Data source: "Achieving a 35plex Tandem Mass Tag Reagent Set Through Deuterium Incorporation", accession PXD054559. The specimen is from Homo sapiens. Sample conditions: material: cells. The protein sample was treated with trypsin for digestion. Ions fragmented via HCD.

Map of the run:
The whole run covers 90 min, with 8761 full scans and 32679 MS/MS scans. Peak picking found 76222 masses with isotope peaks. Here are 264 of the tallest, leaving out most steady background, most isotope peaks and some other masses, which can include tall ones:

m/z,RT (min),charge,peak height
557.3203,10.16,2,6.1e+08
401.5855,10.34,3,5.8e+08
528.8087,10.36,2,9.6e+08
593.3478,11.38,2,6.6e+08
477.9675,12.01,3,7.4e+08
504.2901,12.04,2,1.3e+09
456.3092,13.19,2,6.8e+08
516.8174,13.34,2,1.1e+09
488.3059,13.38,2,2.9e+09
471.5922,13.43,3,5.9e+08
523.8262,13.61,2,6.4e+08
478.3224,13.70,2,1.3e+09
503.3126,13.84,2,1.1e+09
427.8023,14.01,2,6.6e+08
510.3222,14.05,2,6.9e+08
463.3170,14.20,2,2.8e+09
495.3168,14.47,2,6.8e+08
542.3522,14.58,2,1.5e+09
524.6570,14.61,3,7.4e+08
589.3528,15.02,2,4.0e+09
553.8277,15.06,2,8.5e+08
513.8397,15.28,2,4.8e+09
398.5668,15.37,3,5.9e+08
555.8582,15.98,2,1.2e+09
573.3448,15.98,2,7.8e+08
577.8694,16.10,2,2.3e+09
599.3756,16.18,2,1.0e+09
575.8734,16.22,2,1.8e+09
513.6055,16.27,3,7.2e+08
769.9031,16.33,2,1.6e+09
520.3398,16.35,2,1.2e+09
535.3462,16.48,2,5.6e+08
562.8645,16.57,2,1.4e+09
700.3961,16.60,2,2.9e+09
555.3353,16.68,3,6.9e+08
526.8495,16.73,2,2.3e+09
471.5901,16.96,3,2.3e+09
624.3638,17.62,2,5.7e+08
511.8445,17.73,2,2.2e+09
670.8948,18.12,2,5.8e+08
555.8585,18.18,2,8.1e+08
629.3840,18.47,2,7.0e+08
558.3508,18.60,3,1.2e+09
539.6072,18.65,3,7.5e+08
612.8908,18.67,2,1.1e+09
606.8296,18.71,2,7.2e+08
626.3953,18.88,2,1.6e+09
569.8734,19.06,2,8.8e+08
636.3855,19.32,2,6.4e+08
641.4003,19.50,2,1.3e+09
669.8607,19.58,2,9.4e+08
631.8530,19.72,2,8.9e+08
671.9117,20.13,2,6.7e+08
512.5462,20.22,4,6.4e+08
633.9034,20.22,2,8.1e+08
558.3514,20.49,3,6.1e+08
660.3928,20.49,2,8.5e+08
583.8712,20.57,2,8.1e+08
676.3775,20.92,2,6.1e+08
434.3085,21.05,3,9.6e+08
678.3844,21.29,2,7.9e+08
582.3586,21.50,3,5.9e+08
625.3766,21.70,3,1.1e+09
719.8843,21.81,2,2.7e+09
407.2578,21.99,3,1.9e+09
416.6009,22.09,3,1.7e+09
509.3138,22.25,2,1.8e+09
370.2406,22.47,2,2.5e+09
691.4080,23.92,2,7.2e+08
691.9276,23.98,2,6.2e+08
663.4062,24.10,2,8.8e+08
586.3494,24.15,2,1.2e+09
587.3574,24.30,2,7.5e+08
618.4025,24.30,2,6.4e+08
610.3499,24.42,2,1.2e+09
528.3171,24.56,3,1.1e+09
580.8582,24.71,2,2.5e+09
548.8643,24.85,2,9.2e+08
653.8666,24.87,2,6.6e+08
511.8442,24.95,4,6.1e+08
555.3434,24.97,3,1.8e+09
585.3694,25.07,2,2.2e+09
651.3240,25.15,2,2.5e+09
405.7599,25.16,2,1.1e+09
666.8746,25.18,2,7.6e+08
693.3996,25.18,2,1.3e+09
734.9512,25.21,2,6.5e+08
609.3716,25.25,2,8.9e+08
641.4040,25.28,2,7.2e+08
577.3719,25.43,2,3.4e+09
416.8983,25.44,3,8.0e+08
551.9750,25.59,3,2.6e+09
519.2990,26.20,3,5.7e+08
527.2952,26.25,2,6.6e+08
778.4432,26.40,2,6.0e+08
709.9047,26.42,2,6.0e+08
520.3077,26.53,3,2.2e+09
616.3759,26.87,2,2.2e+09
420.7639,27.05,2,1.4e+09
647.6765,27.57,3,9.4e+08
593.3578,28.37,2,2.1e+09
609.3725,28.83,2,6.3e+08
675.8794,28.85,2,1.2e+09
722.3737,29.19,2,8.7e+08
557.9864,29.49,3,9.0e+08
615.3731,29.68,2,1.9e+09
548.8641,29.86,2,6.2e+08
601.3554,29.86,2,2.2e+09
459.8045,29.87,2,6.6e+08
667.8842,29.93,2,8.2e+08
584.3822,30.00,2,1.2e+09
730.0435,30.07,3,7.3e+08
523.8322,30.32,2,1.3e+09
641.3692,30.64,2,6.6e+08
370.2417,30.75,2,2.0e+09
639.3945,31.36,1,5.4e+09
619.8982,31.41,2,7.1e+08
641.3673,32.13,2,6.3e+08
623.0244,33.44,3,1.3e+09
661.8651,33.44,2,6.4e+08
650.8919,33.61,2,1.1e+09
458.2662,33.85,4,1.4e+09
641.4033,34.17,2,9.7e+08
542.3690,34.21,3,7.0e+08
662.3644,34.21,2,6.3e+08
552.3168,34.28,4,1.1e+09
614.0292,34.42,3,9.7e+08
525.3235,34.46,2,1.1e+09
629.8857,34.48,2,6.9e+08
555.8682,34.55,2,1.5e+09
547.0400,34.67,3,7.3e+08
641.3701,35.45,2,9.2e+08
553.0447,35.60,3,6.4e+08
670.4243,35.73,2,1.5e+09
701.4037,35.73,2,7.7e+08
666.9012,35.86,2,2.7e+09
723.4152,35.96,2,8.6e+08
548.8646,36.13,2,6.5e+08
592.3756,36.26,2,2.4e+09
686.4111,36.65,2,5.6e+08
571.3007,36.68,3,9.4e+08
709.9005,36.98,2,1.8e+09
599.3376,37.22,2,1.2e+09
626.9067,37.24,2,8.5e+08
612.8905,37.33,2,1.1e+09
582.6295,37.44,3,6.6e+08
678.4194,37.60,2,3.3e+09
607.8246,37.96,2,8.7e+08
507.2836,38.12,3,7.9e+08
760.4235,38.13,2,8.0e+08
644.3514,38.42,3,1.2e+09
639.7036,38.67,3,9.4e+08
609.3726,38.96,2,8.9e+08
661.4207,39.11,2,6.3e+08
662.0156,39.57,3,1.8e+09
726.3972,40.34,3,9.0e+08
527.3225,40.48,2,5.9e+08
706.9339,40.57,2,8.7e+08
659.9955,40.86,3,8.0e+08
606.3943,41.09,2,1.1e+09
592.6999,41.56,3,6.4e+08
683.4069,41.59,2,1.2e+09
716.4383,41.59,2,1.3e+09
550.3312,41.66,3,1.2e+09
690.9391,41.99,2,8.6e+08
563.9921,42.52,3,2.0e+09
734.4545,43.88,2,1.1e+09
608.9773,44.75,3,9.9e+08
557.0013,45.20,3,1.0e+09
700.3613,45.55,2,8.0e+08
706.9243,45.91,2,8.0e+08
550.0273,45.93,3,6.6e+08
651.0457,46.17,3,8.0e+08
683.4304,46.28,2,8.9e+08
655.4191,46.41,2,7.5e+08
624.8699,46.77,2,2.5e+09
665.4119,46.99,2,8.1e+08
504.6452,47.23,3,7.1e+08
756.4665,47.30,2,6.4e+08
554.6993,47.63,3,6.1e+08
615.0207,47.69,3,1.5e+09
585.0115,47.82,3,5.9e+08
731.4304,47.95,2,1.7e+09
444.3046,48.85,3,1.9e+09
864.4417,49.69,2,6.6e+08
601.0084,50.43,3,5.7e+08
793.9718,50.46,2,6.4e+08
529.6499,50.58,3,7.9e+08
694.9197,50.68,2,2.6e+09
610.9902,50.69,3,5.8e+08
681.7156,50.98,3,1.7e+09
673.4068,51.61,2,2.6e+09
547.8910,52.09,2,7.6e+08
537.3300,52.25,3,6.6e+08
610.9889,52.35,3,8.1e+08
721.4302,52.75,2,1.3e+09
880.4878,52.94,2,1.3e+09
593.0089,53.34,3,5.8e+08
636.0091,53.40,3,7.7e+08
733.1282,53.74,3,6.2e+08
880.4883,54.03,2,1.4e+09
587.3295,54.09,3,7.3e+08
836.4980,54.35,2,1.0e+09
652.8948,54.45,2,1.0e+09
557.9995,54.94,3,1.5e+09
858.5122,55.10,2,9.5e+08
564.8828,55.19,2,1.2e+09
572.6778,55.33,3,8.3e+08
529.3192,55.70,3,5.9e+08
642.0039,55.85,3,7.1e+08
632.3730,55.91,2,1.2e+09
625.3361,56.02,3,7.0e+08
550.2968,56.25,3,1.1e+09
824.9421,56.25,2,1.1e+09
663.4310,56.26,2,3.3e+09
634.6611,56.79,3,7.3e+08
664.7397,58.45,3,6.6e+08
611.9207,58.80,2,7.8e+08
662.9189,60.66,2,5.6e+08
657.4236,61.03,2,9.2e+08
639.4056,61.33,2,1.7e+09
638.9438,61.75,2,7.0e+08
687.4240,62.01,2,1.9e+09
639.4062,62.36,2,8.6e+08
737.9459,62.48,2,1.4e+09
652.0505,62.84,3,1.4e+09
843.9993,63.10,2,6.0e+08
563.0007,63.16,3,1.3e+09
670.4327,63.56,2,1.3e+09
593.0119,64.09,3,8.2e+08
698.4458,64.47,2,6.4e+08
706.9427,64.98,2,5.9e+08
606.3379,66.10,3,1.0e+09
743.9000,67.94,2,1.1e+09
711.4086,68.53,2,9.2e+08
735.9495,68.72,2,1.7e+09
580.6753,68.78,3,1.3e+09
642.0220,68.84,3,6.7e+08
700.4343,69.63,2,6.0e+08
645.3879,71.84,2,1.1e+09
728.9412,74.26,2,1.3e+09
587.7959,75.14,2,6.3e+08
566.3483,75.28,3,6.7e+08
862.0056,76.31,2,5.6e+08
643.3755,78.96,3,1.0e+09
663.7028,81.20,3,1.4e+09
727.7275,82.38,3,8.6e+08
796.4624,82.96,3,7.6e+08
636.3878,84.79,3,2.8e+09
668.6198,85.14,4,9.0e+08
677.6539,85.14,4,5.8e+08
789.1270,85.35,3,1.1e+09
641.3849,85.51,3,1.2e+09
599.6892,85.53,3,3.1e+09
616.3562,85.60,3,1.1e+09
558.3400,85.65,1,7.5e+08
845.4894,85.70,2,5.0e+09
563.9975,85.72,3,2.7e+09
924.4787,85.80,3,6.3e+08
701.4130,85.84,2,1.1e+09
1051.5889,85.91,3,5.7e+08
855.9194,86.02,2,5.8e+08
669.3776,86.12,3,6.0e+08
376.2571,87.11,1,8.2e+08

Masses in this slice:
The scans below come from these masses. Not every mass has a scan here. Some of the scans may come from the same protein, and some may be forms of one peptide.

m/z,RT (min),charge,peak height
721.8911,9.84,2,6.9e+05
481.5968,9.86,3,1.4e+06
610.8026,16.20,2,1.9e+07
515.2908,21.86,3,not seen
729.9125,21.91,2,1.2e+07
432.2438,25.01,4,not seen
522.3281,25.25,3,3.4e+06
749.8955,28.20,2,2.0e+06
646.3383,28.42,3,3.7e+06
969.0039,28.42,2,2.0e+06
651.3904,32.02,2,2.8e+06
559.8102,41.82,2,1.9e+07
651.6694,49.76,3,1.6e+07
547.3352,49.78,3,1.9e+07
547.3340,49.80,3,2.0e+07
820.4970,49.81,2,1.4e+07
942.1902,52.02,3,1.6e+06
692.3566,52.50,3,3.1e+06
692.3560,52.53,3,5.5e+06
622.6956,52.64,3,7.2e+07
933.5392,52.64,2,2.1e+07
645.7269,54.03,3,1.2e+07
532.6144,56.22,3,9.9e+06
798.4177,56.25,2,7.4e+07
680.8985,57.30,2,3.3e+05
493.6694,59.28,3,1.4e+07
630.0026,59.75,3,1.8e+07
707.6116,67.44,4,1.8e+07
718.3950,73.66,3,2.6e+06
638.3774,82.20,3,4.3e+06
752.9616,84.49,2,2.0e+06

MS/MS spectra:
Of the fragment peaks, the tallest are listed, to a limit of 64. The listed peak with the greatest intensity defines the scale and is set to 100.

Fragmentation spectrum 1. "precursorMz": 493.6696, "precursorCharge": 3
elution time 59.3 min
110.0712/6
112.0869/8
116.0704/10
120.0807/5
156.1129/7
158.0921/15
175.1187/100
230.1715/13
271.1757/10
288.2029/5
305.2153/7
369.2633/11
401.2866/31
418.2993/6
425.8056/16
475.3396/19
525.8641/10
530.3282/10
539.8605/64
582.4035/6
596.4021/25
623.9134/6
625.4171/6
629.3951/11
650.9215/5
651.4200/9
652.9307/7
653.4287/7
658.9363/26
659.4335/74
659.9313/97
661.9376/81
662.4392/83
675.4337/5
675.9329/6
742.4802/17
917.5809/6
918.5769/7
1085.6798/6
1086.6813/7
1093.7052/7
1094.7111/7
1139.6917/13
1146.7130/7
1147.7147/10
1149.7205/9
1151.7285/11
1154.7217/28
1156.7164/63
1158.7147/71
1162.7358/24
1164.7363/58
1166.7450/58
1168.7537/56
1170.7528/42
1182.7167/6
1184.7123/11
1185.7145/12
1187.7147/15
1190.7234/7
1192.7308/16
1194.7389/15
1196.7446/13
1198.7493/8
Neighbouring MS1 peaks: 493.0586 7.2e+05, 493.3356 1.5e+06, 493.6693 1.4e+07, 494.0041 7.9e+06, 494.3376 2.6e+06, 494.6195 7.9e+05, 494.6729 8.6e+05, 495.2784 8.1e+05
Ion assignments: 175.1187 y1, 288.2029 y2, 401.2866 y3, 530.3282 y4, 629.3951 y5, 742.4802 y6, 369.2633 b1²⁺, 425.8056 b2²⁺, 475.3396 b3²⁺, 539.8605 b4²⁺, 596.4021 b5²⁺, 158.0921 y1-NH3, 271.1757 y2-NH3, 112.0869 immonium R-NH3, 305.2153 whole tag
Peptide: [TMTpro]-K[TMTpro]LVELLR (high, 90%); [TMTpro]-K[TMTpro]LVEILR (very low, 10%)
These differ only by I and L, which have the same mass.
Source protein: Lon protease homolog, mitochondrial (LONP1, P36776) (or a close relative)

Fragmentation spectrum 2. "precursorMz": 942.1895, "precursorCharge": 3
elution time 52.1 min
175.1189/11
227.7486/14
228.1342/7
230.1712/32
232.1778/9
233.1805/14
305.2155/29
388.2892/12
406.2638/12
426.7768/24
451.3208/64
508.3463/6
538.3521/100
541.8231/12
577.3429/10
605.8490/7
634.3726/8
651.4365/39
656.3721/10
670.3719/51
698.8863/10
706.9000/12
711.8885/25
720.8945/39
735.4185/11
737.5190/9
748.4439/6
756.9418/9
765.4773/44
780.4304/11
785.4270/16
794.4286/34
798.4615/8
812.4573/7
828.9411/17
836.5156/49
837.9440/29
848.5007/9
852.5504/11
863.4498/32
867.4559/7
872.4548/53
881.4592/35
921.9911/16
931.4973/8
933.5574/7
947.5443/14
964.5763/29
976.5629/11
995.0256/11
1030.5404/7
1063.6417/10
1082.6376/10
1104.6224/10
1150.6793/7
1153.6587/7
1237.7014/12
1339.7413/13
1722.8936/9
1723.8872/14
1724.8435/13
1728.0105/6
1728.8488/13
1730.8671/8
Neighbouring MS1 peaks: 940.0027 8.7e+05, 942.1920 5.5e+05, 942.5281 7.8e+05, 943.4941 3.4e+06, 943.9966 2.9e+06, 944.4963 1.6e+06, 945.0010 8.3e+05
Ion assignments: 451.3208 y1, 538.3521 y2, 651.4365 y3, 765.4773 y4, 836.5156 y5, 964.5763 y6, 1063.6417 y7, 1150.6793 y8, 1237.7014 y9, 737.5190 b1, 852.5504 b2, 426.7768 b2²⁺, 1082.6376 b4, 541.8231 b4²⁺, 1153.6587 b5, 577.3429 b5²⁺, 605.8490 b6²⁺, 1339.7413 b7, 670.3719 b7²⁺, 720.8945 b8²⁺, 794.4286 b9²⁺, 837.9440 b10²⁺, 881.4592 b11²⁺, 995.0256 b13²⁺, 1030.5404 b14²⁺, 748.4439 y4-NH3, 947.5443 y6-NH3, 863.4498 y14-NH3²⁺, 711.8885 b8-H2O²⁺, 785.4270 b9-H2O²⁺, 828.9411 b10-H2O²⁺, 872.4548 b11-H2O²⁺, 921.9911 b12-H2O²⁺, 228.1342 VQ internal, 305.2155 whole tag
Peptide: [TMTpro]-K[TMTpro]DTEAGETFSSVQANLSK[TMTpro] (very high, 99%)
Source protein: Replication factor C subunit 1 (RFC1, P35251)

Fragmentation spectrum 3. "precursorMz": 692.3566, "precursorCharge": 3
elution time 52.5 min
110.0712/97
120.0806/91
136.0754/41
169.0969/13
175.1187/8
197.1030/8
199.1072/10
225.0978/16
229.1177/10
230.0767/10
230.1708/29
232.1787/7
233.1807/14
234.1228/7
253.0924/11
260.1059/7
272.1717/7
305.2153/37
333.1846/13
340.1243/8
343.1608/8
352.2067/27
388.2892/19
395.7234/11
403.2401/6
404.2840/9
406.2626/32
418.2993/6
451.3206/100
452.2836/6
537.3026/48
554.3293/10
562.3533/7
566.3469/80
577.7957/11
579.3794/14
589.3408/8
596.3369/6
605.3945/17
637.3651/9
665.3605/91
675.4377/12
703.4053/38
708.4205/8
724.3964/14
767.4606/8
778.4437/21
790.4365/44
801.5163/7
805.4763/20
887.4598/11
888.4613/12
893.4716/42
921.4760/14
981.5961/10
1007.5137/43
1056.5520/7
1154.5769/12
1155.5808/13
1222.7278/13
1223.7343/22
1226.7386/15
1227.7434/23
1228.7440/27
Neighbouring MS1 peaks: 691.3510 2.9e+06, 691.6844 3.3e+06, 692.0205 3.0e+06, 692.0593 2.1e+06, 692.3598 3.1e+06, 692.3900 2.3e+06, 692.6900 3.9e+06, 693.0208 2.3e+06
Ion assignments: 451.3206 y1, 566.3469 y2, 703.4053 y3, 352.2067 y3²⁺, 790.4365 y4, 395.7234 y4²⁺, 921.4760 y5, 406.2626 b1, 537.3026 b2, 665.3605 b3, 778.4437 b4, 893.4716 b5, 1007.5137 b6, 1154.5769 b7, 637.3651 a3, 197.1030 SH-CO internal, 225.0978 SH internal, 229.1177 ID internal, 230.0767 DN internal, 253.0924 HD internal, 260.1059 MQ internal, 340.1243 SHD internal, 343.1608 IDN internal, 110.0712 immonium H, 120.0806 immonium F, 305.2153 whole tag, 1155.5808 b7 M+1
Peptide: [TMTpro]-TMQIDNFMSHDK[TMTpro] (very high, 99%)
Source protein: Coiled-coil domain-containing protein 82 (CCDC82, Q8N4S0)

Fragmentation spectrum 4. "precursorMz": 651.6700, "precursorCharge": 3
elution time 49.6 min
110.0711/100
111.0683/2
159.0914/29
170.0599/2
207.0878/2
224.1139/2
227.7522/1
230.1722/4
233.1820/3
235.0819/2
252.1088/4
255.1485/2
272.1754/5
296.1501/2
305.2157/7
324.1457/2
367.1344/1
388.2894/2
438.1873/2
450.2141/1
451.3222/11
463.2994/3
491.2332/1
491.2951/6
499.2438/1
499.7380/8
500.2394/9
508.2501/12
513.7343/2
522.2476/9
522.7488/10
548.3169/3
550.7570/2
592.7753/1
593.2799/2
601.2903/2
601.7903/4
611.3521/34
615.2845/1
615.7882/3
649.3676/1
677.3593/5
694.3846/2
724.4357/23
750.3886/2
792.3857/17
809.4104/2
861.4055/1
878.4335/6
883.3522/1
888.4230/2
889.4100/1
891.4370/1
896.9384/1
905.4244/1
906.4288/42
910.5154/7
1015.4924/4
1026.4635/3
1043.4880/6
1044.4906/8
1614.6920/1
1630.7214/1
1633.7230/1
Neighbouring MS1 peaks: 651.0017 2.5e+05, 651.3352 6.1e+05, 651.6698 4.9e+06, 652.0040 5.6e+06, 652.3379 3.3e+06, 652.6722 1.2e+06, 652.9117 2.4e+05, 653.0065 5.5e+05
Ion assignments: 451.3222 y1, 611.3521 y2, 724.4357 y3, 910.5154 y4, 491.2951 b1, 548.3169 b2, 677.3593 b3, 792.3857 b4, 906.4288 b5, 1043.4880 b6, 522.2476 b6²⁺, 615.2845 b7²⁺, 888.4230 b5-H2O, 889.4100 b5-NH3, 1026.4635 b6-NH3, 513.7343 b6-NH3²⁺, 463.2994 a1, 649.3676 a3, 878.4335 a5, 1015.4924 a6, 224.1139 NH-CO internal, 252.1088 NH internal, 296.1501 HW-CO internal, 324.1457 HW internal, 367.1344 DNH internal, 438.1873 NHW internal, 110.0711 immonium H, 159.0914 immonium W, 305.2157 whole tag, 522.7488 b6²⁺ M+1, 1044.4906 b6 M+1
Peptide: [TMTpro]-WGEDNHWIC[Carbamidomethyl]K[TMTpro] (very high, 99%)
Source protein: Tubulin--tyrosine ligase-like protein 12 (TTLL12, Q14166)

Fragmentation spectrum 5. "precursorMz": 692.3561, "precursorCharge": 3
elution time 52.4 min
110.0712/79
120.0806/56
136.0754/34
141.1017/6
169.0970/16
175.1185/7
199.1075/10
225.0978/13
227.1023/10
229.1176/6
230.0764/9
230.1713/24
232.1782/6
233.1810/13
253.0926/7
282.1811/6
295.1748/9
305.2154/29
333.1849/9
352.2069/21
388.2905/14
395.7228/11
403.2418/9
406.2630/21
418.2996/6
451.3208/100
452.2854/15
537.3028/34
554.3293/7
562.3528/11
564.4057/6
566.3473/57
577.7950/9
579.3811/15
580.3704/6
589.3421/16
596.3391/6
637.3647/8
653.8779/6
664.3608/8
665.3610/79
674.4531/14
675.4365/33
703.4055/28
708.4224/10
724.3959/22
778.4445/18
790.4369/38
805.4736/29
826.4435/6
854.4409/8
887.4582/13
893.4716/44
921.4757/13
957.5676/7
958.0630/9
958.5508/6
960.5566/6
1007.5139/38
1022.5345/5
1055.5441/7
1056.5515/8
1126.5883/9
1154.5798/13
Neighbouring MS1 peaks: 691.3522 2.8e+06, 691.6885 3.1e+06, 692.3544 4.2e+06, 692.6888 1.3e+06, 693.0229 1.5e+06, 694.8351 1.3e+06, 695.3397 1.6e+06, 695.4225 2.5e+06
The same precursor as scan 3 and at about the same time. Shared peaks include that scan's b7, y1, y2, y3, y3²⁺, y4, y4²⁺ and y5.
Ion assignments: 451.3208 y1, 566.3473 y2, 703.4055 y3, 352.2069 y3²⁺, 790.4369 y4, 395.7228 y4²⁺, 921.4757 y5, 406.2630 b1, 537.3028 b2, 665.3610 b3, 778.4445 b4, 893.4716 b5, 1007.5139 b6, 1154.5798 b7, 637.3647 a3, 1126.5883 a7, 225.0978 SH internal, 229.1176 ID internal, 230.0764 DN internal, 253.0926 HD internal, 110.0712 immonium H, 120.0806 immonium F, 305.2154 whole tag
Peptide: [TMTpro]-TMQIDNFMSHDK[TMTpro] (very high, 99%)
Source protein: Coiled-coil domain-containing protein 82 (CCDC82, Q8N4S0)

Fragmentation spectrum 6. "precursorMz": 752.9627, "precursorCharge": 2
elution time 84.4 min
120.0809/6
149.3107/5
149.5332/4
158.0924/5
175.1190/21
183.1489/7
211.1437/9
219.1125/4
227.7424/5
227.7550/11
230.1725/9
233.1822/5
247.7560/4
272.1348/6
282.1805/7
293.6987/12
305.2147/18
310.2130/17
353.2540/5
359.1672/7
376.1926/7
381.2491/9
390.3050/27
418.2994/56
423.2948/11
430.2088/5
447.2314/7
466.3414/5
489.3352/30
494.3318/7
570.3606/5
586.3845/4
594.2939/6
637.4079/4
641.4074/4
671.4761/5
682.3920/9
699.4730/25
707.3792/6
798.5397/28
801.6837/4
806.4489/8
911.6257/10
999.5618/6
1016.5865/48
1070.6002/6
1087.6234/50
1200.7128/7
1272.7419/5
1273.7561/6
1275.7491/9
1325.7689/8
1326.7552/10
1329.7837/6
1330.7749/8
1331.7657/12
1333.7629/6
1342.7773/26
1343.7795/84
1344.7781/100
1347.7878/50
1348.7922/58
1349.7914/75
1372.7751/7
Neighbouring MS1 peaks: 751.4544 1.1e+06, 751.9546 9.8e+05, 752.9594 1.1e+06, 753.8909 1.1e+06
Ion assignments: 175.1190 y1, 376.1926 y3, 447.2314 y4, 594.2939 y5, 707.3792 y6, 806.4489 y7, 1016.5865 y9, 1087.6234 y10, 418.2994 b1, 489.3352 b2, 586.3845 b3, 699.4730 b4, 798.5397 b5, 911.6257 b6, 158.0924 y1-NH3, 272.1348 y2-NH3, 359.1672 y3-NH3, 430.2088 y4-NH3, 999.5618 y9-NH3, 1070.6002 y10-NH3, 390.3050 a1, 671.4761 a4, 282.1805 API internal, 310.2130 PIV internal, 381.2491 APIV internal, 423.2948 PIVI internal, 570.3606 PIVIF internal, 120.0809 immonium F, 305.2147 whole tag
Peptide: [TMTpro]-IAPIVIFASNR (very high, 99%)
Source protein: RuvB-like 1 (RUVBL1, Q9Y265)

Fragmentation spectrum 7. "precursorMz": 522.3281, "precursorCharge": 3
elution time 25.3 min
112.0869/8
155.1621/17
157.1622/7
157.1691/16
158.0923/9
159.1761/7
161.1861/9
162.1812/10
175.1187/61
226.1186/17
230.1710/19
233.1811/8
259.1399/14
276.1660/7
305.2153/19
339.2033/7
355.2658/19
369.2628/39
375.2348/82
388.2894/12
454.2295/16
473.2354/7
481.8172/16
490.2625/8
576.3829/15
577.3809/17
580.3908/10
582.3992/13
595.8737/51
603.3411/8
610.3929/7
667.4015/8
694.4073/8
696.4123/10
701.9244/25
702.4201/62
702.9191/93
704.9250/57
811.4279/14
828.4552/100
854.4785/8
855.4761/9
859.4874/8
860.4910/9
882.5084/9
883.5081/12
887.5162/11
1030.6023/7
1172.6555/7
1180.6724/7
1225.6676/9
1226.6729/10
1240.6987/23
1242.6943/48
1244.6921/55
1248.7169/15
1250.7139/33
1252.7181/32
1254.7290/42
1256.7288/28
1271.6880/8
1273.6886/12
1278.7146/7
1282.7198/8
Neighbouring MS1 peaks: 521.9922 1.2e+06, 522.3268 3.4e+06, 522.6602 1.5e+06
Ion assignments: 175.1187 y1, 276.1660 y2, 375.2348 y3, 490.2625 y4, 603.3411 y5, 828.4552 y7, 369.2628 b1²⁺, 481.8172 b3²⁺, 595.8737 b5²⁺, 158.0923 y1-NH3, 259.1399 y2-NH3, 473.2354 y4-NH3, 811.4279 y7-NH3, 339.2033 PQL internal, 454.2295 PQLD internal, 112.0869 immonium R-NH3, 305.2153 whole tag
Peptide: [TMTpro]-K[TMTpro]PQLDVTR (very high, 99%)
Source protein: Ribosome biogenesis regulatory protein homolog (RRS1, Q15050)

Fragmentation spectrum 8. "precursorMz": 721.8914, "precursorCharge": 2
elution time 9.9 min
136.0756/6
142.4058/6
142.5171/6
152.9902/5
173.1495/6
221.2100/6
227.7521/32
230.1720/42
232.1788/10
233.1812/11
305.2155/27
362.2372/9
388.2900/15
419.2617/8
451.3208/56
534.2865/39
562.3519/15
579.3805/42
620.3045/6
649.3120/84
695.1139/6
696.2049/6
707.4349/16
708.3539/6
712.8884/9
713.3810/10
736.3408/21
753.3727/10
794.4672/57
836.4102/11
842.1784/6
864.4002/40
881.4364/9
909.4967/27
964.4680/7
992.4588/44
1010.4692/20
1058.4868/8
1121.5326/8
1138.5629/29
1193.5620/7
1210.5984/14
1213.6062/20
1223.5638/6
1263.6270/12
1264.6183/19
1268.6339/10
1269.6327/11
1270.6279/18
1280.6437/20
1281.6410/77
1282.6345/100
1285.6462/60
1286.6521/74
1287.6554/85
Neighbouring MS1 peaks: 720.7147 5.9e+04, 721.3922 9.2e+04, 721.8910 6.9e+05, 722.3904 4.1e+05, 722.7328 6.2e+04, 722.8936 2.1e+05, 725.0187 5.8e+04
Ion assignments: 451.3208 y1, 579.3805 y2, 707.4349 y3, 794.4672 y4, 909.4967 y5, 362.2372 b1, 419.2617 b2, 534.2865 b3, 649.3120 b4, 736.3408 b5, 864.4002 b6, 992.4588 b7, 562.3519 y2-NH3, 708.3539 a5, 836.4102 a6, 964.4680 a7, 712.8884 precursor-H2O²⁺, 713.3810 precursor-NH3²⁺, 305.2155 whole tag
Peptide: [TMTpro]-GGDDSQQK[TMTpro] (very high, 99%)
Source protein: Pre-mRNA-splicing factor ISY1 homolog (ISY1, Q9ULR0)

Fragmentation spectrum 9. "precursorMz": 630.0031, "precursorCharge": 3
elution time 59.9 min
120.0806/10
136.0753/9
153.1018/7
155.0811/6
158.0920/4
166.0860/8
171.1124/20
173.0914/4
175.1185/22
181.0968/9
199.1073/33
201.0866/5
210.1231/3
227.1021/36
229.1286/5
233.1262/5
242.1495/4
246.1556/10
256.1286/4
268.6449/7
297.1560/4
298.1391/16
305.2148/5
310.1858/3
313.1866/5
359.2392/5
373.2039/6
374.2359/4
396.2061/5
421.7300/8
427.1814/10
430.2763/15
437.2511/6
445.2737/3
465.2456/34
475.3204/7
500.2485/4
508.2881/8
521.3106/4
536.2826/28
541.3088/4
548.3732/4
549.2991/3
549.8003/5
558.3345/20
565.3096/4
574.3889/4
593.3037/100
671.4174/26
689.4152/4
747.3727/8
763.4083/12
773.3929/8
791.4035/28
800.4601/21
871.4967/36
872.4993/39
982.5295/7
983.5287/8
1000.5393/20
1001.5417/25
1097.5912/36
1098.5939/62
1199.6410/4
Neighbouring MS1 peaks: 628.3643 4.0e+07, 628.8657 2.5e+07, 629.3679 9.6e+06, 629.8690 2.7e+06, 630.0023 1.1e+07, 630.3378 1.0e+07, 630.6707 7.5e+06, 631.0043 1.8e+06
Ion assignments: 175.1185 y1, 246.1556 y2, 359.2392 y3, 430.2763 y4, 558.3345 y5, 671.4174 y6, 800.4601 y7, 871.4967 y8, 1000.5393 y9, 1097.5912 y10, 549.2991 y10²⁺, 465.2456 b1, 536.2826 b2, 593.3037 b3, 791.4035 b5, 158.0920 y1-NH3, 229.1286 y2-NH3, 541.3088 y5-NH3, 982.5295 y9-H2O, 773.3929 b5-H2O, 437.2511 a1, 508.2881 a2, 565.3096 a3, 763.4083 a5, 155.0811 GP internal, 171.1124 PT-CO internal, 173.0914 EA-CO internal, 181.0968 PT-H2O internal, 199.1073 PT internal, 201.0866 EA internal, 227.1021 PE internal, 242.1495 LQ internal, 256.1286 GPT internal, 298.1391 PEA internal, 313.1866 LQA internal, 427.1814 PEAE internal, 305.2148 whole tag, 872.4993 y8 M+1, 983.5287 y9-H2O M+1
Peptide: [TMTpro]-C[Carbamidomethyl]AGPTPEAELQALAR (very high, 99%)
Source protein: Ribosome biogenesis regulatory protein homolog (RRS1, Q15050)

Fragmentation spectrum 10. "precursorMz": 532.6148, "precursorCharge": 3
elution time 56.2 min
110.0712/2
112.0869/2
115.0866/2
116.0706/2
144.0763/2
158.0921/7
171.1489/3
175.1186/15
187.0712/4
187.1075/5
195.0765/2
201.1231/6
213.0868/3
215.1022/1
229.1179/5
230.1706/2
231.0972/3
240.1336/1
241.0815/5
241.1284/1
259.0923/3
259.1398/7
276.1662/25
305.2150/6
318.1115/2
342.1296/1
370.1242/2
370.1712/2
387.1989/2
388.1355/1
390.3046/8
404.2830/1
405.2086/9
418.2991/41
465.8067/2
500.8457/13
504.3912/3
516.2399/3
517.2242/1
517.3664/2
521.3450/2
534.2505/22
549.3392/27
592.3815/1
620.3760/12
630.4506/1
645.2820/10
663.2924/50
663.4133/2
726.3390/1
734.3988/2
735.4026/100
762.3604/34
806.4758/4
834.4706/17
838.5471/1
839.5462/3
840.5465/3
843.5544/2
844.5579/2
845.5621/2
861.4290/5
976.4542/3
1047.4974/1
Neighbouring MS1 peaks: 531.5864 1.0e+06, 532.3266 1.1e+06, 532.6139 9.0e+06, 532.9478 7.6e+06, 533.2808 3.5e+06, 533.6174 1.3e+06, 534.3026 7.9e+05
Ion assignments: 175.1186 y1, 276.1662 y2, 405.2086 y3, 534.2505 y4, 663.2924 y5, 762.3604 y6, 861.4290 y7, 976.4542 y8, 1047.4974 y9, 418.2991 b1, 549.3392 b2, 620.3760 b3, 735.4026 b4, 834.4706 b5, 158.0921 y1-NH3, 259.1398 y2-NH3, 387.1989 y3-H2O, 516.2399 y4-H2O, 517.2242 y4-NH3, 645.2820 y5-H2O, 390.3046 a1, 521.3450 a2, 592.3815 a3, 806.4758 a5, 187.0712 AD internal, 187.1075 DV-CO internal, 201.1231 VE-CO internal, 213.0868 ET-H2O internal, 215.1022 DV internal, 229.1179 VE internal, 231.0972 ET internal, 241.0815 EE-H2O internal, 259.0923 EE internal, 318.1115 MAD internal, 370.1242 EEE-H2O internal, 388.1355 EEE internal, 112.0869 immonium R-NH3, 305.2150 whole tag
Peptide: [TMTpro]-LMADVVEEETR (very high, 99%)
Source protein: mRNA-decapping enzyme 1A (DCP1A, Q9NPI6)

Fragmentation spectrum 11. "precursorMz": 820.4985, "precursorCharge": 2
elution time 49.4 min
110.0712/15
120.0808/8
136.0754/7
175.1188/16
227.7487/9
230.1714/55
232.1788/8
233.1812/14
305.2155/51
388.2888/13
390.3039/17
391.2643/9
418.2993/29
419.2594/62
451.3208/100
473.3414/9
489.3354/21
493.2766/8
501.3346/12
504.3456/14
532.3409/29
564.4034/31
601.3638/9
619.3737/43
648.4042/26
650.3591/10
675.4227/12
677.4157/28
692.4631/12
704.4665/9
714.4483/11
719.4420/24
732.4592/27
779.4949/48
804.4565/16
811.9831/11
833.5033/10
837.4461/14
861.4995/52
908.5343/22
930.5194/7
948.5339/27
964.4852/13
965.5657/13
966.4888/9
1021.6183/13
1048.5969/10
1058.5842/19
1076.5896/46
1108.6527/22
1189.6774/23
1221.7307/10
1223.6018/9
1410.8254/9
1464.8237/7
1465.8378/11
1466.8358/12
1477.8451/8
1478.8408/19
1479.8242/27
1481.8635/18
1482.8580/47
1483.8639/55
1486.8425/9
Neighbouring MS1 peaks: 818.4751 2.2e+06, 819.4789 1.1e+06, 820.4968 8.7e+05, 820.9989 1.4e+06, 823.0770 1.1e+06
Ion assignments: 451.3208 y1, 564.4034 y2, 692.4631 y3, 779.4949 y4, 908.5343 y5, 1021.6183 y6, 1108.6527 y7, 1221.7307 y8, 419.2594 b1, 532.3409 b2, 619.3737 b3, 732.4592 b4, 861.4995 b5, 948.5339 b6, 1076.5896 b7, 1189.6774 b8, 601.3638 b3-H2O, 714.4483 b4-H2O, 930.5194 b6-H2O, 1058.5842 b7-H2O, 391.2643 a1, 504.3456 a2, 704.4665 a4, 833.5033 a5, 1048.5969 a7, 811.9831 precursor-NH3²⁺, 305.2155 whole tag
Peptide: [TMTpro]-NLSLESQIK[TMTpro] (very high, 99%)
Source protein: ORC ubiquitin ligase 1 (OBI1, Q5W0B1)

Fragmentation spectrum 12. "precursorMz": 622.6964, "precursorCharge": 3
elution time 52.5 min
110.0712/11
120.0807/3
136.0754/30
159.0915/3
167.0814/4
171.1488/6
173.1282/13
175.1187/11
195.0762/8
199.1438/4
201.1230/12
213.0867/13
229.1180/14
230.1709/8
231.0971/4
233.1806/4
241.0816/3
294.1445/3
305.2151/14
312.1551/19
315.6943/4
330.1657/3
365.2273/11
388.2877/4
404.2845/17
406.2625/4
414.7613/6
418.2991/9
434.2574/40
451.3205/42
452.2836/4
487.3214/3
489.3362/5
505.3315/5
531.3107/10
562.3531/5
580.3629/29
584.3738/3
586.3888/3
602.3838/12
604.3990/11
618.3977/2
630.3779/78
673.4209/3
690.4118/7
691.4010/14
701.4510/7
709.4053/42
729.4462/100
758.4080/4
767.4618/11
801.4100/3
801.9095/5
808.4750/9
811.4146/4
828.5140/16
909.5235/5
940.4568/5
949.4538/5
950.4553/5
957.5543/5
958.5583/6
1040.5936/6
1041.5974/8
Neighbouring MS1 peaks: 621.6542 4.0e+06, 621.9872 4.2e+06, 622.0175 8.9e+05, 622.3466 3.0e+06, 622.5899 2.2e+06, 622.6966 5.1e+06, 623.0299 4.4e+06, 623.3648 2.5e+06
Ion assignments: 451.3205 y1, 580.3629 y2, 709.4053 y3, 808.4750 y4, 909.5235 y5, 434.2574 b1, 531.3107 b2, 630.3779 b3, 729.4462 b4, 828.5140 b5, 957.5543 b6, 562.3531 y2-H2O, 691.4010 y3-H2O, 1040.5936 b7-H2O, 406.2625 a1, 602.3838 a3, 701.4510 a4, 171.1488 VV-CO internal, 173.1282 TV-CO internal, 199.1438 VV internal, 201.1230 TV internal, 213.0867 ET-H2O internal, 229.1180 VE internal, 231.0971 ET internal, 312.1551 VET-H2O internal, 330.1657 VET internal, 305.2151 whole tag, 958.5583 b6 M+1
Peptide: [TMTpro]-EPVVVETVEEK[TMTpro] (very high, 99%)
Source protein: Large ribosomal subunit protein mL50 (MRPL50, Q8N5N7)

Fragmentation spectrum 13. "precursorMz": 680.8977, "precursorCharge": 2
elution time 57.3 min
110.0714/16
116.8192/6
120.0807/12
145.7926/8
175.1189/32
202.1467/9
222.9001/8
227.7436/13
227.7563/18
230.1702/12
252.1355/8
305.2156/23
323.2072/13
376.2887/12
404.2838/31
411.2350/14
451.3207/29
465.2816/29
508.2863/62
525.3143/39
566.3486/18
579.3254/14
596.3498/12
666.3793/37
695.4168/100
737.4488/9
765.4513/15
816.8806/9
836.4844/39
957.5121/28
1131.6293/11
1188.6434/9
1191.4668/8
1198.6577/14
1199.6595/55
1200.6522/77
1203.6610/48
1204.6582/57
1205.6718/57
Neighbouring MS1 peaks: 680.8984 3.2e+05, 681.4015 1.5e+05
Ion assignments: 175.1189 y1, 525.3143 y5, 596.3498 y6, 695.4168 y7, 957.5121 y9, 404.2838 b1, 666.3793 b3, 765.4513 b4, 836.4844 b5, 411.2350 y4-NH3, 508.2863 y5-NH3, 579.3254 y6-NH3, 376.2887 a1, 737.4488 a4, 252.1355 PPG internal, 120.0807 immonium F, 305.2156 whole tag
Peptide: [TMTpro]-VFDVAPPGVR (very high, 99%)
Source protein: Probable ATP-dependent RNA helicase DHX34 (DHX34, Q14147)

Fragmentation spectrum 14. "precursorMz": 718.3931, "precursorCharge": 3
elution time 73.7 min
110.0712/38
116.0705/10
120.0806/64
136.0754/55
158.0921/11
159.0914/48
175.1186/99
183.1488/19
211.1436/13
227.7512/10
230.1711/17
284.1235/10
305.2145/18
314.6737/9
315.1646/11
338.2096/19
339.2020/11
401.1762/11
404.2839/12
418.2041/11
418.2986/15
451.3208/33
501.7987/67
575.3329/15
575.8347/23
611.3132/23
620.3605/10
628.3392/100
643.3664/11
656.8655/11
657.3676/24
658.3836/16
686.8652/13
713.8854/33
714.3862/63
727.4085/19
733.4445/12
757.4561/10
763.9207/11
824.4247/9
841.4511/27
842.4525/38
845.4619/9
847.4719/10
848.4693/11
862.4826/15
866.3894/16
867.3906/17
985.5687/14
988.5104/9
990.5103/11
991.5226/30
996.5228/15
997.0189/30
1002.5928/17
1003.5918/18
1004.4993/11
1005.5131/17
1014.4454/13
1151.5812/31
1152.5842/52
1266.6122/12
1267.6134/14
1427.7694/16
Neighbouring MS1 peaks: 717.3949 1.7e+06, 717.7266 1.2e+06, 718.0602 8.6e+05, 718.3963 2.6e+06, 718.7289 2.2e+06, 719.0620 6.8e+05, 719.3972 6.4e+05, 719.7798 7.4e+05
Ion assignments: 175.1186 y1, 418.2041 y3, 628.3392 y5, 314.6737 y5²⁺, 727.4085 y6, 841.4511 y7, 1151.5812 y9, 1266.6122 y10, 404.2839 b1, 338.2096 b3²⁺, 1002.5928 b6, 501.7987 b6²⁺, 575.3329 b7²⁺, 656.8655 b8²⁺, 713.8854 b9²⁺, 158.0921 y1-NH3, 401.1762 y3-NH3, 611.3132 y5-NH3, 824.4247 y7-NH3, 658.3836 b3-NH3, 757.4561 b4-NH3, 985.5687 b6-NH3, 183.1488 PI-CO internal, 211.1436 PI internal, 339.2020 PIQ internal, 120.0806 immonium F, 136.0754 immonium Y, 305.2145 whole tag, 1003.5918 b6 M+1, 1267.6134 y10 M+1
Peptide: [TMTpro]-VRDVLDFYNVPIQDR (very high, 99%)
Source protein: Large ribosomal subunit protein mL50 (MRPL50, Q8N5N7)

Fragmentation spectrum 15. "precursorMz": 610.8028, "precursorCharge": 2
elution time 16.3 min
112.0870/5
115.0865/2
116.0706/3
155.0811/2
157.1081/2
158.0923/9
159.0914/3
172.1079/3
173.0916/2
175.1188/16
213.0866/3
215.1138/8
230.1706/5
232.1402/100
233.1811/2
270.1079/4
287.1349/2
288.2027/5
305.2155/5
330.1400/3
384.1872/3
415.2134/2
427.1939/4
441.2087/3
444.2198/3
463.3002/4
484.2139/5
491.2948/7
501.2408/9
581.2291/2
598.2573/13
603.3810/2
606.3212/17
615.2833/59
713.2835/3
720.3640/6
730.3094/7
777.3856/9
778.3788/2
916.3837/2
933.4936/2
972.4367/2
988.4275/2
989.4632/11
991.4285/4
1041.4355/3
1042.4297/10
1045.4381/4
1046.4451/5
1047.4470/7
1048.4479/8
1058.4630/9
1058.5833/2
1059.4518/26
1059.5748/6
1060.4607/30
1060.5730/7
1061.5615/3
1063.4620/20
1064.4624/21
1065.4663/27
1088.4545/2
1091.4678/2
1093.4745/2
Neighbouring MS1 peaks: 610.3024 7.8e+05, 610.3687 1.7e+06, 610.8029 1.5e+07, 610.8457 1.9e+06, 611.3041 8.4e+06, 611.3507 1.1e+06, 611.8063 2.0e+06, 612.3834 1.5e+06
Ion assignments: 175.1188 y1, 232.1402 y2, 444.2198 y4, 501.2408 y5, 615.2833 y6, 730.3094 y7, 491.2948 b1, 606.3212 b2, 720.3640 b3, 777.3856 b4, 989.4632 b6, 157.1081 y1-H2O, 158.0923 y1-NH3, 215.1138 y2-NH3, 330.1400 y3-NH3, 427.1939 y4-NH3, 484.2139 y5-NH3, 598.2573 y6-NH3, 713.2835 y7-NH3, 972.4367 b6-NH3, 463.3002 a1, 155.0811 GP internal, 213.0866 PD internal, 270.1079 GPD internal, 112.0870 immonium R-NH3, 159.0914 immonium W, 305.2155 whole tag
Peptide: [TMTpro]-WDNGPDGR (very high, 99%)
Source protein: Tubulin--tyrosine ligase-like protein 12 (TTLL12, Q14166)

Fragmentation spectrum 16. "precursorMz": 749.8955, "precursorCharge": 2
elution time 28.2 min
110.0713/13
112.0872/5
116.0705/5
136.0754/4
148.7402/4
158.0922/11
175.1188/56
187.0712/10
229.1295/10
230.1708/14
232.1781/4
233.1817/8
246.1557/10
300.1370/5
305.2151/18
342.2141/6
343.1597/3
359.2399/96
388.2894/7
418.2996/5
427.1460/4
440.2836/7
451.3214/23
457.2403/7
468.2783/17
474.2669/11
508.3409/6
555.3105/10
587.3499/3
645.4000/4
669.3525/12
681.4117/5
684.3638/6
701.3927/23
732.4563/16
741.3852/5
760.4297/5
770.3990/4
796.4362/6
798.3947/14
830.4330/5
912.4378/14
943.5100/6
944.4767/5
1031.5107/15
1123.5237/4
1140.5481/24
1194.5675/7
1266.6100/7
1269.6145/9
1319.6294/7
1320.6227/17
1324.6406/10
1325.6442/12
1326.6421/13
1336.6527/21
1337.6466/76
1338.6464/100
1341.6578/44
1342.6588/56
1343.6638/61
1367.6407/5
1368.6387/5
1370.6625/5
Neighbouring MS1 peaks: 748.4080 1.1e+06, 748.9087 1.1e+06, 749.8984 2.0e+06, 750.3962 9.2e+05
Ion assignments: 175.1188 y1, 246.1557 y2, 359.2399 y3, 474.2669 y4, 587.3499 y5, 701.3927 y6, 830.4330 y7, 944.4767 y8, 1031.5107 y9, 468.2783 b1, 555.3105 b2, 669.3525 b3, 798.3947 b4, 912.4378 b5, 1140.5481 b7, 158.0922 y1-NH3, 229.1295 y2-NH3, 342.2141 y3-NH3, 457.2403 y4-NH3, 684.3638 y6-NH3, 1123.5237 b7-NH3, 440.2836 a1, 770.3990 a4, 741.3852 precursor-NH3²⁺, 343.1597 NLD internal, 112.0872 immonium R-NH3, 136.0754 immonium Y, 305.2151 whole tag
Peptide: [TMTpro]-YSNENLDLAR (very high, 99%)
Source protein: Lon protease homolog, mitochondrial (LONP1, P36776)

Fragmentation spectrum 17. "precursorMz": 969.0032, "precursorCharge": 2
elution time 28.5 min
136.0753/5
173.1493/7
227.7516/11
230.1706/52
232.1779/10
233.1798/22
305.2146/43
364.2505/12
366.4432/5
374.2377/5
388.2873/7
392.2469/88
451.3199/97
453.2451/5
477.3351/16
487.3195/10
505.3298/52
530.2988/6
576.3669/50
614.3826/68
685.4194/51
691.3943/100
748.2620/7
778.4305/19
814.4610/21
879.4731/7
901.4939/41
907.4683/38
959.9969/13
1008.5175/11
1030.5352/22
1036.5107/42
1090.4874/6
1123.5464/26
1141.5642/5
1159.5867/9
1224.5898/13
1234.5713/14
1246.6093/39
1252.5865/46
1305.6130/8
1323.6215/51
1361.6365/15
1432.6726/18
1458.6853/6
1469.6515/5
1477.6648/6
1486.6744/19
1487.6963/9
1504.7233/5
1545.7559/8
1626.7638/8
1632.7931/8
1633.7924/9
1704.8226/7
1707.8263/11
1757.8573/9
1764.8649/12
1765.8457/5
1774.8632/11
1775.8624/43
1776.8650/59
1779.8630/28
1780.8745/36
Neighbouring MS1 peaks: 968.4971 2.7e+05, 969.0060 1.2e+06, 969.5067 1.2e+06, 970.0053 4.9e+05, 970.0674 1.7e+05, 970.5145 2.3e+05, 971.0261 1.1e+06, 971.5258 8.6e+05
Ion assignments: 451.3199 y1, 614.3826 y2, 685.4194 y3, 814.4610 y4, 901.4939 y5, 1030.5352 y6, 1159.5867 y7, 1246.6093 y8, 1361.6365 y9, 1432.6726 y10, 1545.7559 y11, 392.2469 b1, 505.3298 b2, 576.3669 b3, 691.3943 b4, 778.4305 b5, 907.4683 b6, 1036.5107 b7, 1123.5464 b8, 1252.5865 b9, 1323.6215 b10, 1486.6744 b11, 1141.5642 y7-H2O, 487.3195 b2-H2O, 1234.5713 b9-H2O, 1305.6130 b10-H2O, 364.2505 a1, 477.3351 a2, 879.4731 a6, 1008.5175 a7, 1224.5898 a9, 1458.6853 a11, 959.9969 precursor-H2O²⁺, 136.0753 immonium Y, 305.2146 whole tag
Peptide: [TMTpro]-SIADSEESEAYK[TMTpro] (very high, 99%)
Source protein: Replication termination factor 2 (RTF2, Q9BY42)

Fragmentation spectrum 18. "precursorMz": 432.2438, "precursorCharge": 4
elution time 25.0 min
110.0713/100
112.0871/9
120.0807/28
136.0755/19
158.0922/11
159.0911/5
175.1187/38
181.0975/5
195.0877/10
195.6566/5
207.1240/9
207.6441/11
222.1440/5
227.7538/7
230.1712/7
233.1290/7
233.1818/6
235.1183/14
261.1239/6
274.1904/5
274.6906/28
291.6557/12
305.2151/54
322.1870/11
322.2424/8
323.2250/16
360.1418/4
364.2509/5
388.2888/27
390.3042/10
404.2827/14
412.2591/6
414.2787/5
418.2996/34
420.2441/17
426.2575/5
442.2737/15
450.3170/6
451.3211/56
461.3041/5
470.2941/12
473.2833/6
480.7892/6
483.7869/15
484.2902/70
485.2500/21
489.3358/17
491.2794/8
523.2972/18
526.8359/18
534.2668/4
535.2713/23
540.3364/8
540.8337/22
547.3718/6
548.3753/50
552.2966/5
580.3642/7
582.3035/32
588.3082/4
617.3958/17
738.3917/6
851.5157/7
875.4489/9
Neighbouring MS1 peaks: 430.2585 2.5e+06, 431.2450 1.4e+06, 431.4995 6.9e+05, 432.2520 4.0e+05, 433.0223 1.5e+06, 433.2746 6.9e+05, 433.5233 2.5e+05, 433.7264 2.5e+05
Ion assignments: 175.1187 y1, 322.1870 y2, 485.2500 y3, 582.3035 y4, 291.6557 y4²⁺, 738.3917 y6, 875.4489 y7, 418.2996 b1, 489.3358 b2, 617.3958 b3, 851.5157 b5, 426.2575 b5²⁺, 523.2972 b7²⁺, 158.0922 y1-NH3, 390.3042 a1, 110.0713 immonium H, 112.0871 immonium R-NH3, 120.0807 immonium F, 136.0755 immonium Y, 305.2151 whole tag
Peptide: [TMTpro]-IAQPHHGVPYFR (very high, 99%)
Source protein: Disks large-associated protein 5 (DLGAP5, Q15398)

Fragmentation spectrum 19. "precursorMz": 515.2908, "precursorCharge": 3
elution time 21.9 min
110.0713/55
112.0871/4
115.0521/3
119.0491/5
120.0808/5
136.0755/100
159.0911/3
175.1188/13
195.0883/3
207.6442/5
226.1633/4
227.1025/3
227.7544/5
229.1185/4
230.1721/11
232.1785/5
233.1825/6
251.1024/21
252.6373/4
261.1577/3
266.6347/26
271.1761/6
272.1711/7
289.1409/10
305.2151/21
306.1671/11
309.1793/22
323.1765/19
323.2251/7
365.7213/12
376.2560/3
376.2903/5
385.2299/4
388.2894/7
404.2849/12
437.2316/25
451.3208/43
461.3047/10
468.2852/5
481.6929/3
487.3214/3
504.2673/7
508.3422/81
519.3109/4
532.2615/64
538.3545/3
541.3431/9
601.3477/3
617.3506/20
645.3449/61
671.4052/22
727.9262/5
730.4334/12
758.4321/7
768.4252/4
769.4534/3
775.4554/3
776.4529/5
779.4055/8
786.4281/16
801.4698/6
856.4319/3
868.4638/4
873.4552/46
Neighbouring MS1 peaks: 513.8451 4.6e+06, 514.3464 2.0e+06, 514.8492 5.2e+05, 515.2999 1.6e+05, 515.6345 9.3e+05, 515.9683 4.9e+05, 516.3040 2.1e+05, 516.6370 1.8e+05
Ion assignments: 451.3208 y1, 226.1633 y1²⁺, 508.3422 y2, 671.4052 y3, 786.4281 y4, 758.4321 b5, 873.4552 b6, 768.4252 y4-H2O, 136.0755 immonium Y, 305.2151 whole tag
Peptide: [TMTpro]-ELGGPDYGK[TMTpro] (high, 85%); none of these (very low, 15%)
Source protein: Pre-mRNA-splicing factor ISY1 homolog (ISY1, Q9ULR0)

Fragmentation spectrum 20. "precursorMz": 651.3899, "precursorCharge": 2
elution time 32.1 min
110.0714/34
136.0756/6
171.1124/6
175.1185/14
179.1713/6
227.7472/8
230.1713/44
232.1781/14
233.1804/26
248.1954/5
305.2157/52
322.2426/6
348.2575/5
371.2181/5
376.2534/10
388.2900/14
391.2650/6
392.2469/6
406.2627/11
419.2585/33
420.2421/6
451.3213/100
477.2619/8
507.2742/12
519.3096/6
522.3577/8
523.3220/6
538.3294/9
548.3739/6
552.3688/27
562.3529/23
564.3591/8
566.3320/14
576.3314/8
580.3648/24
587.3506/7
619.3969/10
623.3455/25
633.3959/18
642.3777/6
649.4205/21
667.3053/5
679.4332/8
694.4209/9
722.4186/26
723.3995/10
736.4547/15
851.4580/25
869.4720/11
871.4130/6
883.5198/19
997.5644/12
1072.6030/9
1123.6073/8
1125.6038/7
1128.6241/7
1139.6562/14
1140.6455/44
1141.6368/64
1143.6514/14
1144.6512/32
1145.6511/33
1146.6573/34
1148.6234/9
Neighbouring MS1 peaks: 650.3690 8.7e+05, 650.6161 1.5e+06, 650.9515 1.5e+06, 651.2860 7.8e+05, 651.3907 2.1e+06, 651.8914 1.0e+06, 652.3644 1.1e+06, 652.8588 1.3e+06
Ion assignments: -
Peptide: no confident match

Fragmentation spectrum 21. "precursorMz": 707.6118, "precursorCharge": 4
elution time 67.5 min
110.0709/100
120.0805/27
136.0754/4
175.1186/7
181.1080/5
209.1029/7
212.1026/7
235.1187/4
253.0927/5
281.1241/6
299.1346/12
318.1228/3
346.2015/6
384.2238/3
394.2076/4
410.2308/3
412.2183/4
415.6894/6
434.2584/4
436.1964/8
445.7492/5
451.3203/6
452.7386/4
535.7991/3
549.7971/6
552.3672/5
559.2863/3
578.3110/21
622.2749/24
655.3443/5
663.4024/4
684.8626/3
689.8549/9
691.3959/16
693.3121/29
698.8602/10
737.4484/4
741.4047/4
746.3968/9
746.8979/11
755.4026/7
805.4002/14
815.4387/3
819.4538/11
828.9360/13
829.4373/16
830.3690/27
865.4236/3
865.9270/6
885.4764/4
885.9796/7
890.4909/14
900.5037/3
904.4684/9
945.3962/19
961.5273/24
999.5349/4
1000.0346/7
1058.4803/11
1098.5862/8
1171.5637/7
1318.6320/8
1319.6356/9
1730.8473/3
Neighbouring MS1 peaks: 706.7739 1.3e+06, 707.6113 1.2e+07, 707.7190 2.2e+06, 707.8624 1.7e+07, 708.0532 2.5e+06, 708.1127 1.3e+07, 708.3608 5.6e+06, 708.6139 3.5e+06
Ion assignments: 175.1186 y1, 436.1964 y3, 622.2749 y4, 693.3121 y5, 830.3690 y6, 415.6894 y6²⁺, 945.3962 y7, 1058.4803 y8, 1171.5637 y9, 1318.6320 y10, 865.4236 y14²⁺, 434.2584 b1, 578.3110 b3, 691.3959 b4, 819.4538 b5, 890.4909 b6, 961.5273 b7, 1098.5862 b8, 549.7971 b8²⁺, 655.3443 b10²⁺, 698.8602 b11²⁺, 755.4026 b12²⁺, 828.9360 b13²⁺, 885.4764 b14²⁺, 999.5349 b16²⁺, 318.1228 y2-NH3, 689.8549 b11-H2O²⁺, 746.3968 b12-H2O²⁺, 663.4024 a4, 181.1080 AH-CO internal, 209.1029 AH internal, 212.1026 PN internal, 235.1187 HP internal, 253.0927 DH internal, 281.1241 PNS-H2O internal, 299.1346 PNS internal, 384.2238 LQAA internal, 412.2183 PNSI internal, 559.2863 PNSIF internal, 110.0709 immonium H, 120.0805 immonium F, 746.8979 b12-H2O²⁺ M+1, 829.4373 b13²⁺ M+1, 865.9270 y14²⁺ M+1, 885.9796 b14²⁺ M+1, 1000.0346 b16²⁺ M+1, 1319.6356 y10 M+1
Peptide: [TMTpro]-ESGLQAAHPNSIFLIDHAWTC[Carbamidomethyl]R (very high, 99%)
Source protein: Tubulin--tyrosine ligase-like protein 12 (TTLL12, Q14166)
Likely interfering peptide: [TMTpro]-VDGNDVFAVYNATK[TMTpro] (3+, m/z 707.72): 451.3203 y1, 552.3672 y2, 737.4484 y4, 805.4002 b5, 900.5037 y5, 904.4684 b6

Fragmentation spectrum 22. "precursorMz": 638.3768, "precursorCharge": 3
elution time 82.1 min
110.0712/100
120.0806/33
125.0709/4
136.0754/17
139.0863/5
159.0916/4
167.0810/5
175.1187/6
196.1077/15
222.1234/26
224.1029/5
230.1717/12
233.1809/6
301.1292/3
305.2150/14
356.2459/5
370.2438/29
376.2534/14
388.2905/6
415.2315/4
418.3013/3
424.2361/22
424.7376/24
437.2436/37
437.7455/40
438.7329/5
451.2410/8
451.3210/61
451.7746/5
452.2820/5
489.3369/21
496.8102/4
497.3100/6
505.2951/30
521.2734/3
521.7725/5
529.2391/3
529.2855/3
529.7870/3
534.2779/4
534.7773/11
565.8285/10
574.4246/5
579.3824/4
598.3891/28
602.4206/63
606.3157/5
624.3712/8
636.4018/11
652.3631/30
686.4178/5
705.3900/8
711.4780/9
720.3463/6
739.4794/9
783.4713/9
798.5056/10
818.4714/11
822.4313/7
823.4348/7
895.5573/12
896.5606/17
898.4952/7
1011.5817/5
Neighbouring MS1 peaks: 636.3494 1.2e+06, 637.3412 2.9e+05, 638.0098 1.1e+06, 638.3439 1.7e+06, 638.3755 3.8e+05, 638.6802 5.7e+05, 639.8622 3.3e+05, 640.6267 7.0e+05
Ion assignments: 451.3210 y1, 579.3824 y2, 636.4018 y3, 783.4713 y4, 898.4952 y5, 1011.5817 y6, 376.2534 b1, 489.3369 b2, 602.4206 b3, 739.4794 b4, 370.2438 b4²⁺, 451.7746 b5²⁺, 565.8285 b7²⁺, 574.4246 a3, 301.1292 HY internal, 529.2391 HYLD internal, 110.0712 immonium H, 120.0806 immonium F, 136.0754 immonium Y, 305.2150 whole tag
Peptide: [TMTpro]-ALLHYLDFGQK[TMTpro] (very high, 99%)
Source protein: Probable ATP-dependent RNA helicase DHX34 (DHX34, Q14147)

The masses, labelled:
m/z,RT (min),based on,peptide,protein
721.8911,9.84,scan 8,[TMTpro]-GGDDSQQK[TMTpro],ISY1
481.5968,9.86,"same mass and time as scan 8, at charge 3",[TMTpro]-GGDDSQQK[TMTpro],ISY1
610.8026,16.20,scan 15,[TMTpro]-WDNGPDGR,TTLL12
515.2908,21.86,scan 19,[TMTpro]-ELGGPDYGK[TMTpro],ISY1
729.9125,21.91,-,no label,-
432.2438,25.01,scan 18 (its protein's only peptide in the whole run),[TMTpro]-IAQPHHGVPYFR,DLGAP5 (rests on one peptide)
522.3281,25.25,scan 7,[TMTpro]-K[TMTpro]PQLDVTR,RRS1
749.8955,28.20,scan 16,[TMTpro]-YSNENLDLAR,LONP1
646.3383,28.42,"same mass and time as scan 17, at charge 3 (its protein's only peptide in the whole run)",[TMTpro]-SIADSEESEAYK[TMTpro],RTF2 (rests on one peptide)
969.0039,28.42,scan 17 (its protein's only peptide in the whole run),[TMTpro]-SIADSEESEAYK[TMTpro],RTF2 (rests on one peptide)
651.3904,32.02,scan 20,no label,-
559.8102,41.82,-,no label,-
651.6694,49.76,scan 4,[TMTpro]-WGEDNHWIC[Carbamidomethyl]K[TMTpro],TTLL12
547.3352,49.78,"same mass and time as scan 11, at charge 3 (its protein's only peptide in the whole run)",[TMTpro]-NLSLESQIK[TMTpro],OBI1 (rests on one peptide)
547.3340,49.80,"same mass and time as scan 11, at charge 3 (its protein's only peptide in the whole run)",[TMTpro]-NLSLESQIK[TMTpro],OBI1 (rests on one peptide)
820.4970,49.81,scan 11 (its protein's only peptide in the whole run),[TMTpro]-NLSLESQIK[TMTpro],OBI1 (rests on one peptide)
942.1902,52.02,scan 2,[TMTpro]-K[TMTpro]DTEAGETFSSVQANLSK[TMTpro],RFC1
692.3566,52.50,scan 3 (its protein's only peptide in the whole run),[TMTpro]-TMQIDNFMSHDK[TMTpro],CCDC82 (rests on one peptide)
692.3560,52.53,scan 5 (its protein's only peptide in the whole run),[TMTpro]-TMQIDNFMSHDK[TMTpro],CCDC82 (rests on one peptide)
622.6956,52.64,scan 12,[TMTpro]-EPVVVETVEEK[TMTpro],MRPL50
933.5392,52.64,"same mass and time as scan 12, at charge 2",[TMTpro]-EPVVVETVEEK[TMTpro],MRPL50
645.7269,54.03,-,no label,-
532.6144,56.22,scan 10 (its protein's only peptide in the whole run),[TMTpro]-LMADVVEEETR,DCP1A (rests on one peptide)
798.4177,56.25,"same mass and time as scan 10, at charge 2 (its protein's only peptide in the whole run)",[TMTpro]-LMADVVEEETR,DCP1A (rests on one peptide)
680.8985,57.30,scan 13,[TMTpro]-VFDVAPPGVR,DHX34
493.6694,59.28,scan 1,[TMTpro]-K[TMTpro]LVELLR,LONP1 (or a close relative)
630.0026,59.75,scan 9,[TMTpro]-C[Carbamidomethyl]AGPTPEAELQALAR,RRS1
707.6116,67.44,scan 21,[TMTpro]-ESGLQAAHPNSIFLIDHAWTC[Carbamidomethyl]R,TTLL12
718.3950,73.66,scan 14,[TMTpro]-VRDVLDFYNVPIQDR,MRPL50
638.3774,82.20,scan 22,[TMTpro]-ALLHYLDFGQK[TMTpro],DHX34
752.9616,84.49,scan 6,[TMTpro]-IAPIVIFASNR,RUVBL1

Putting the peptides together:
- Scans 1 and 16: 2 peptides of Lon protease homolog, mitochondrial (LONP1, P36776). These scans cover residues 148-154 and 473-482 of its 959 residues. 1 of the peptides could also come from a close relative.
- Scans 4, 15 and 21: 3 peptides of Tubulin--tyrosine ligase-like protein 12 (TTLL12, Q14166). These scans cover residues 106-127, 410-419 and 589-596 of its 644 residues.
- Scans 7 and 9: 2 peptides of Ribosome biogenesis regulatory protein homolog (RRS1, Q15050). These scans cover residues 52-66 and 279-286 of its 365 residues.
- Scans 8 and 19: 2 peptides of Pre-mRNA-splicing factor ISY1 homolog (ISY1, Q9ULR0). These scans cover residues 93-101 and 231-238 of its 285 residues.
- Scans 12 and 14: 2 peptides of Large ribosomal subunit protein mL50 (MRPL50, Q8N5N7). These scans cover residues 35-45 and 123-137 of its 158 residues.
- Scans 13 and 22: 2 peptides of Probable ATP-dependent RNA helicase DHX34 (DHX34, Q14147). These scans cover residues 136-146 and 425-434 of its 1143 residues.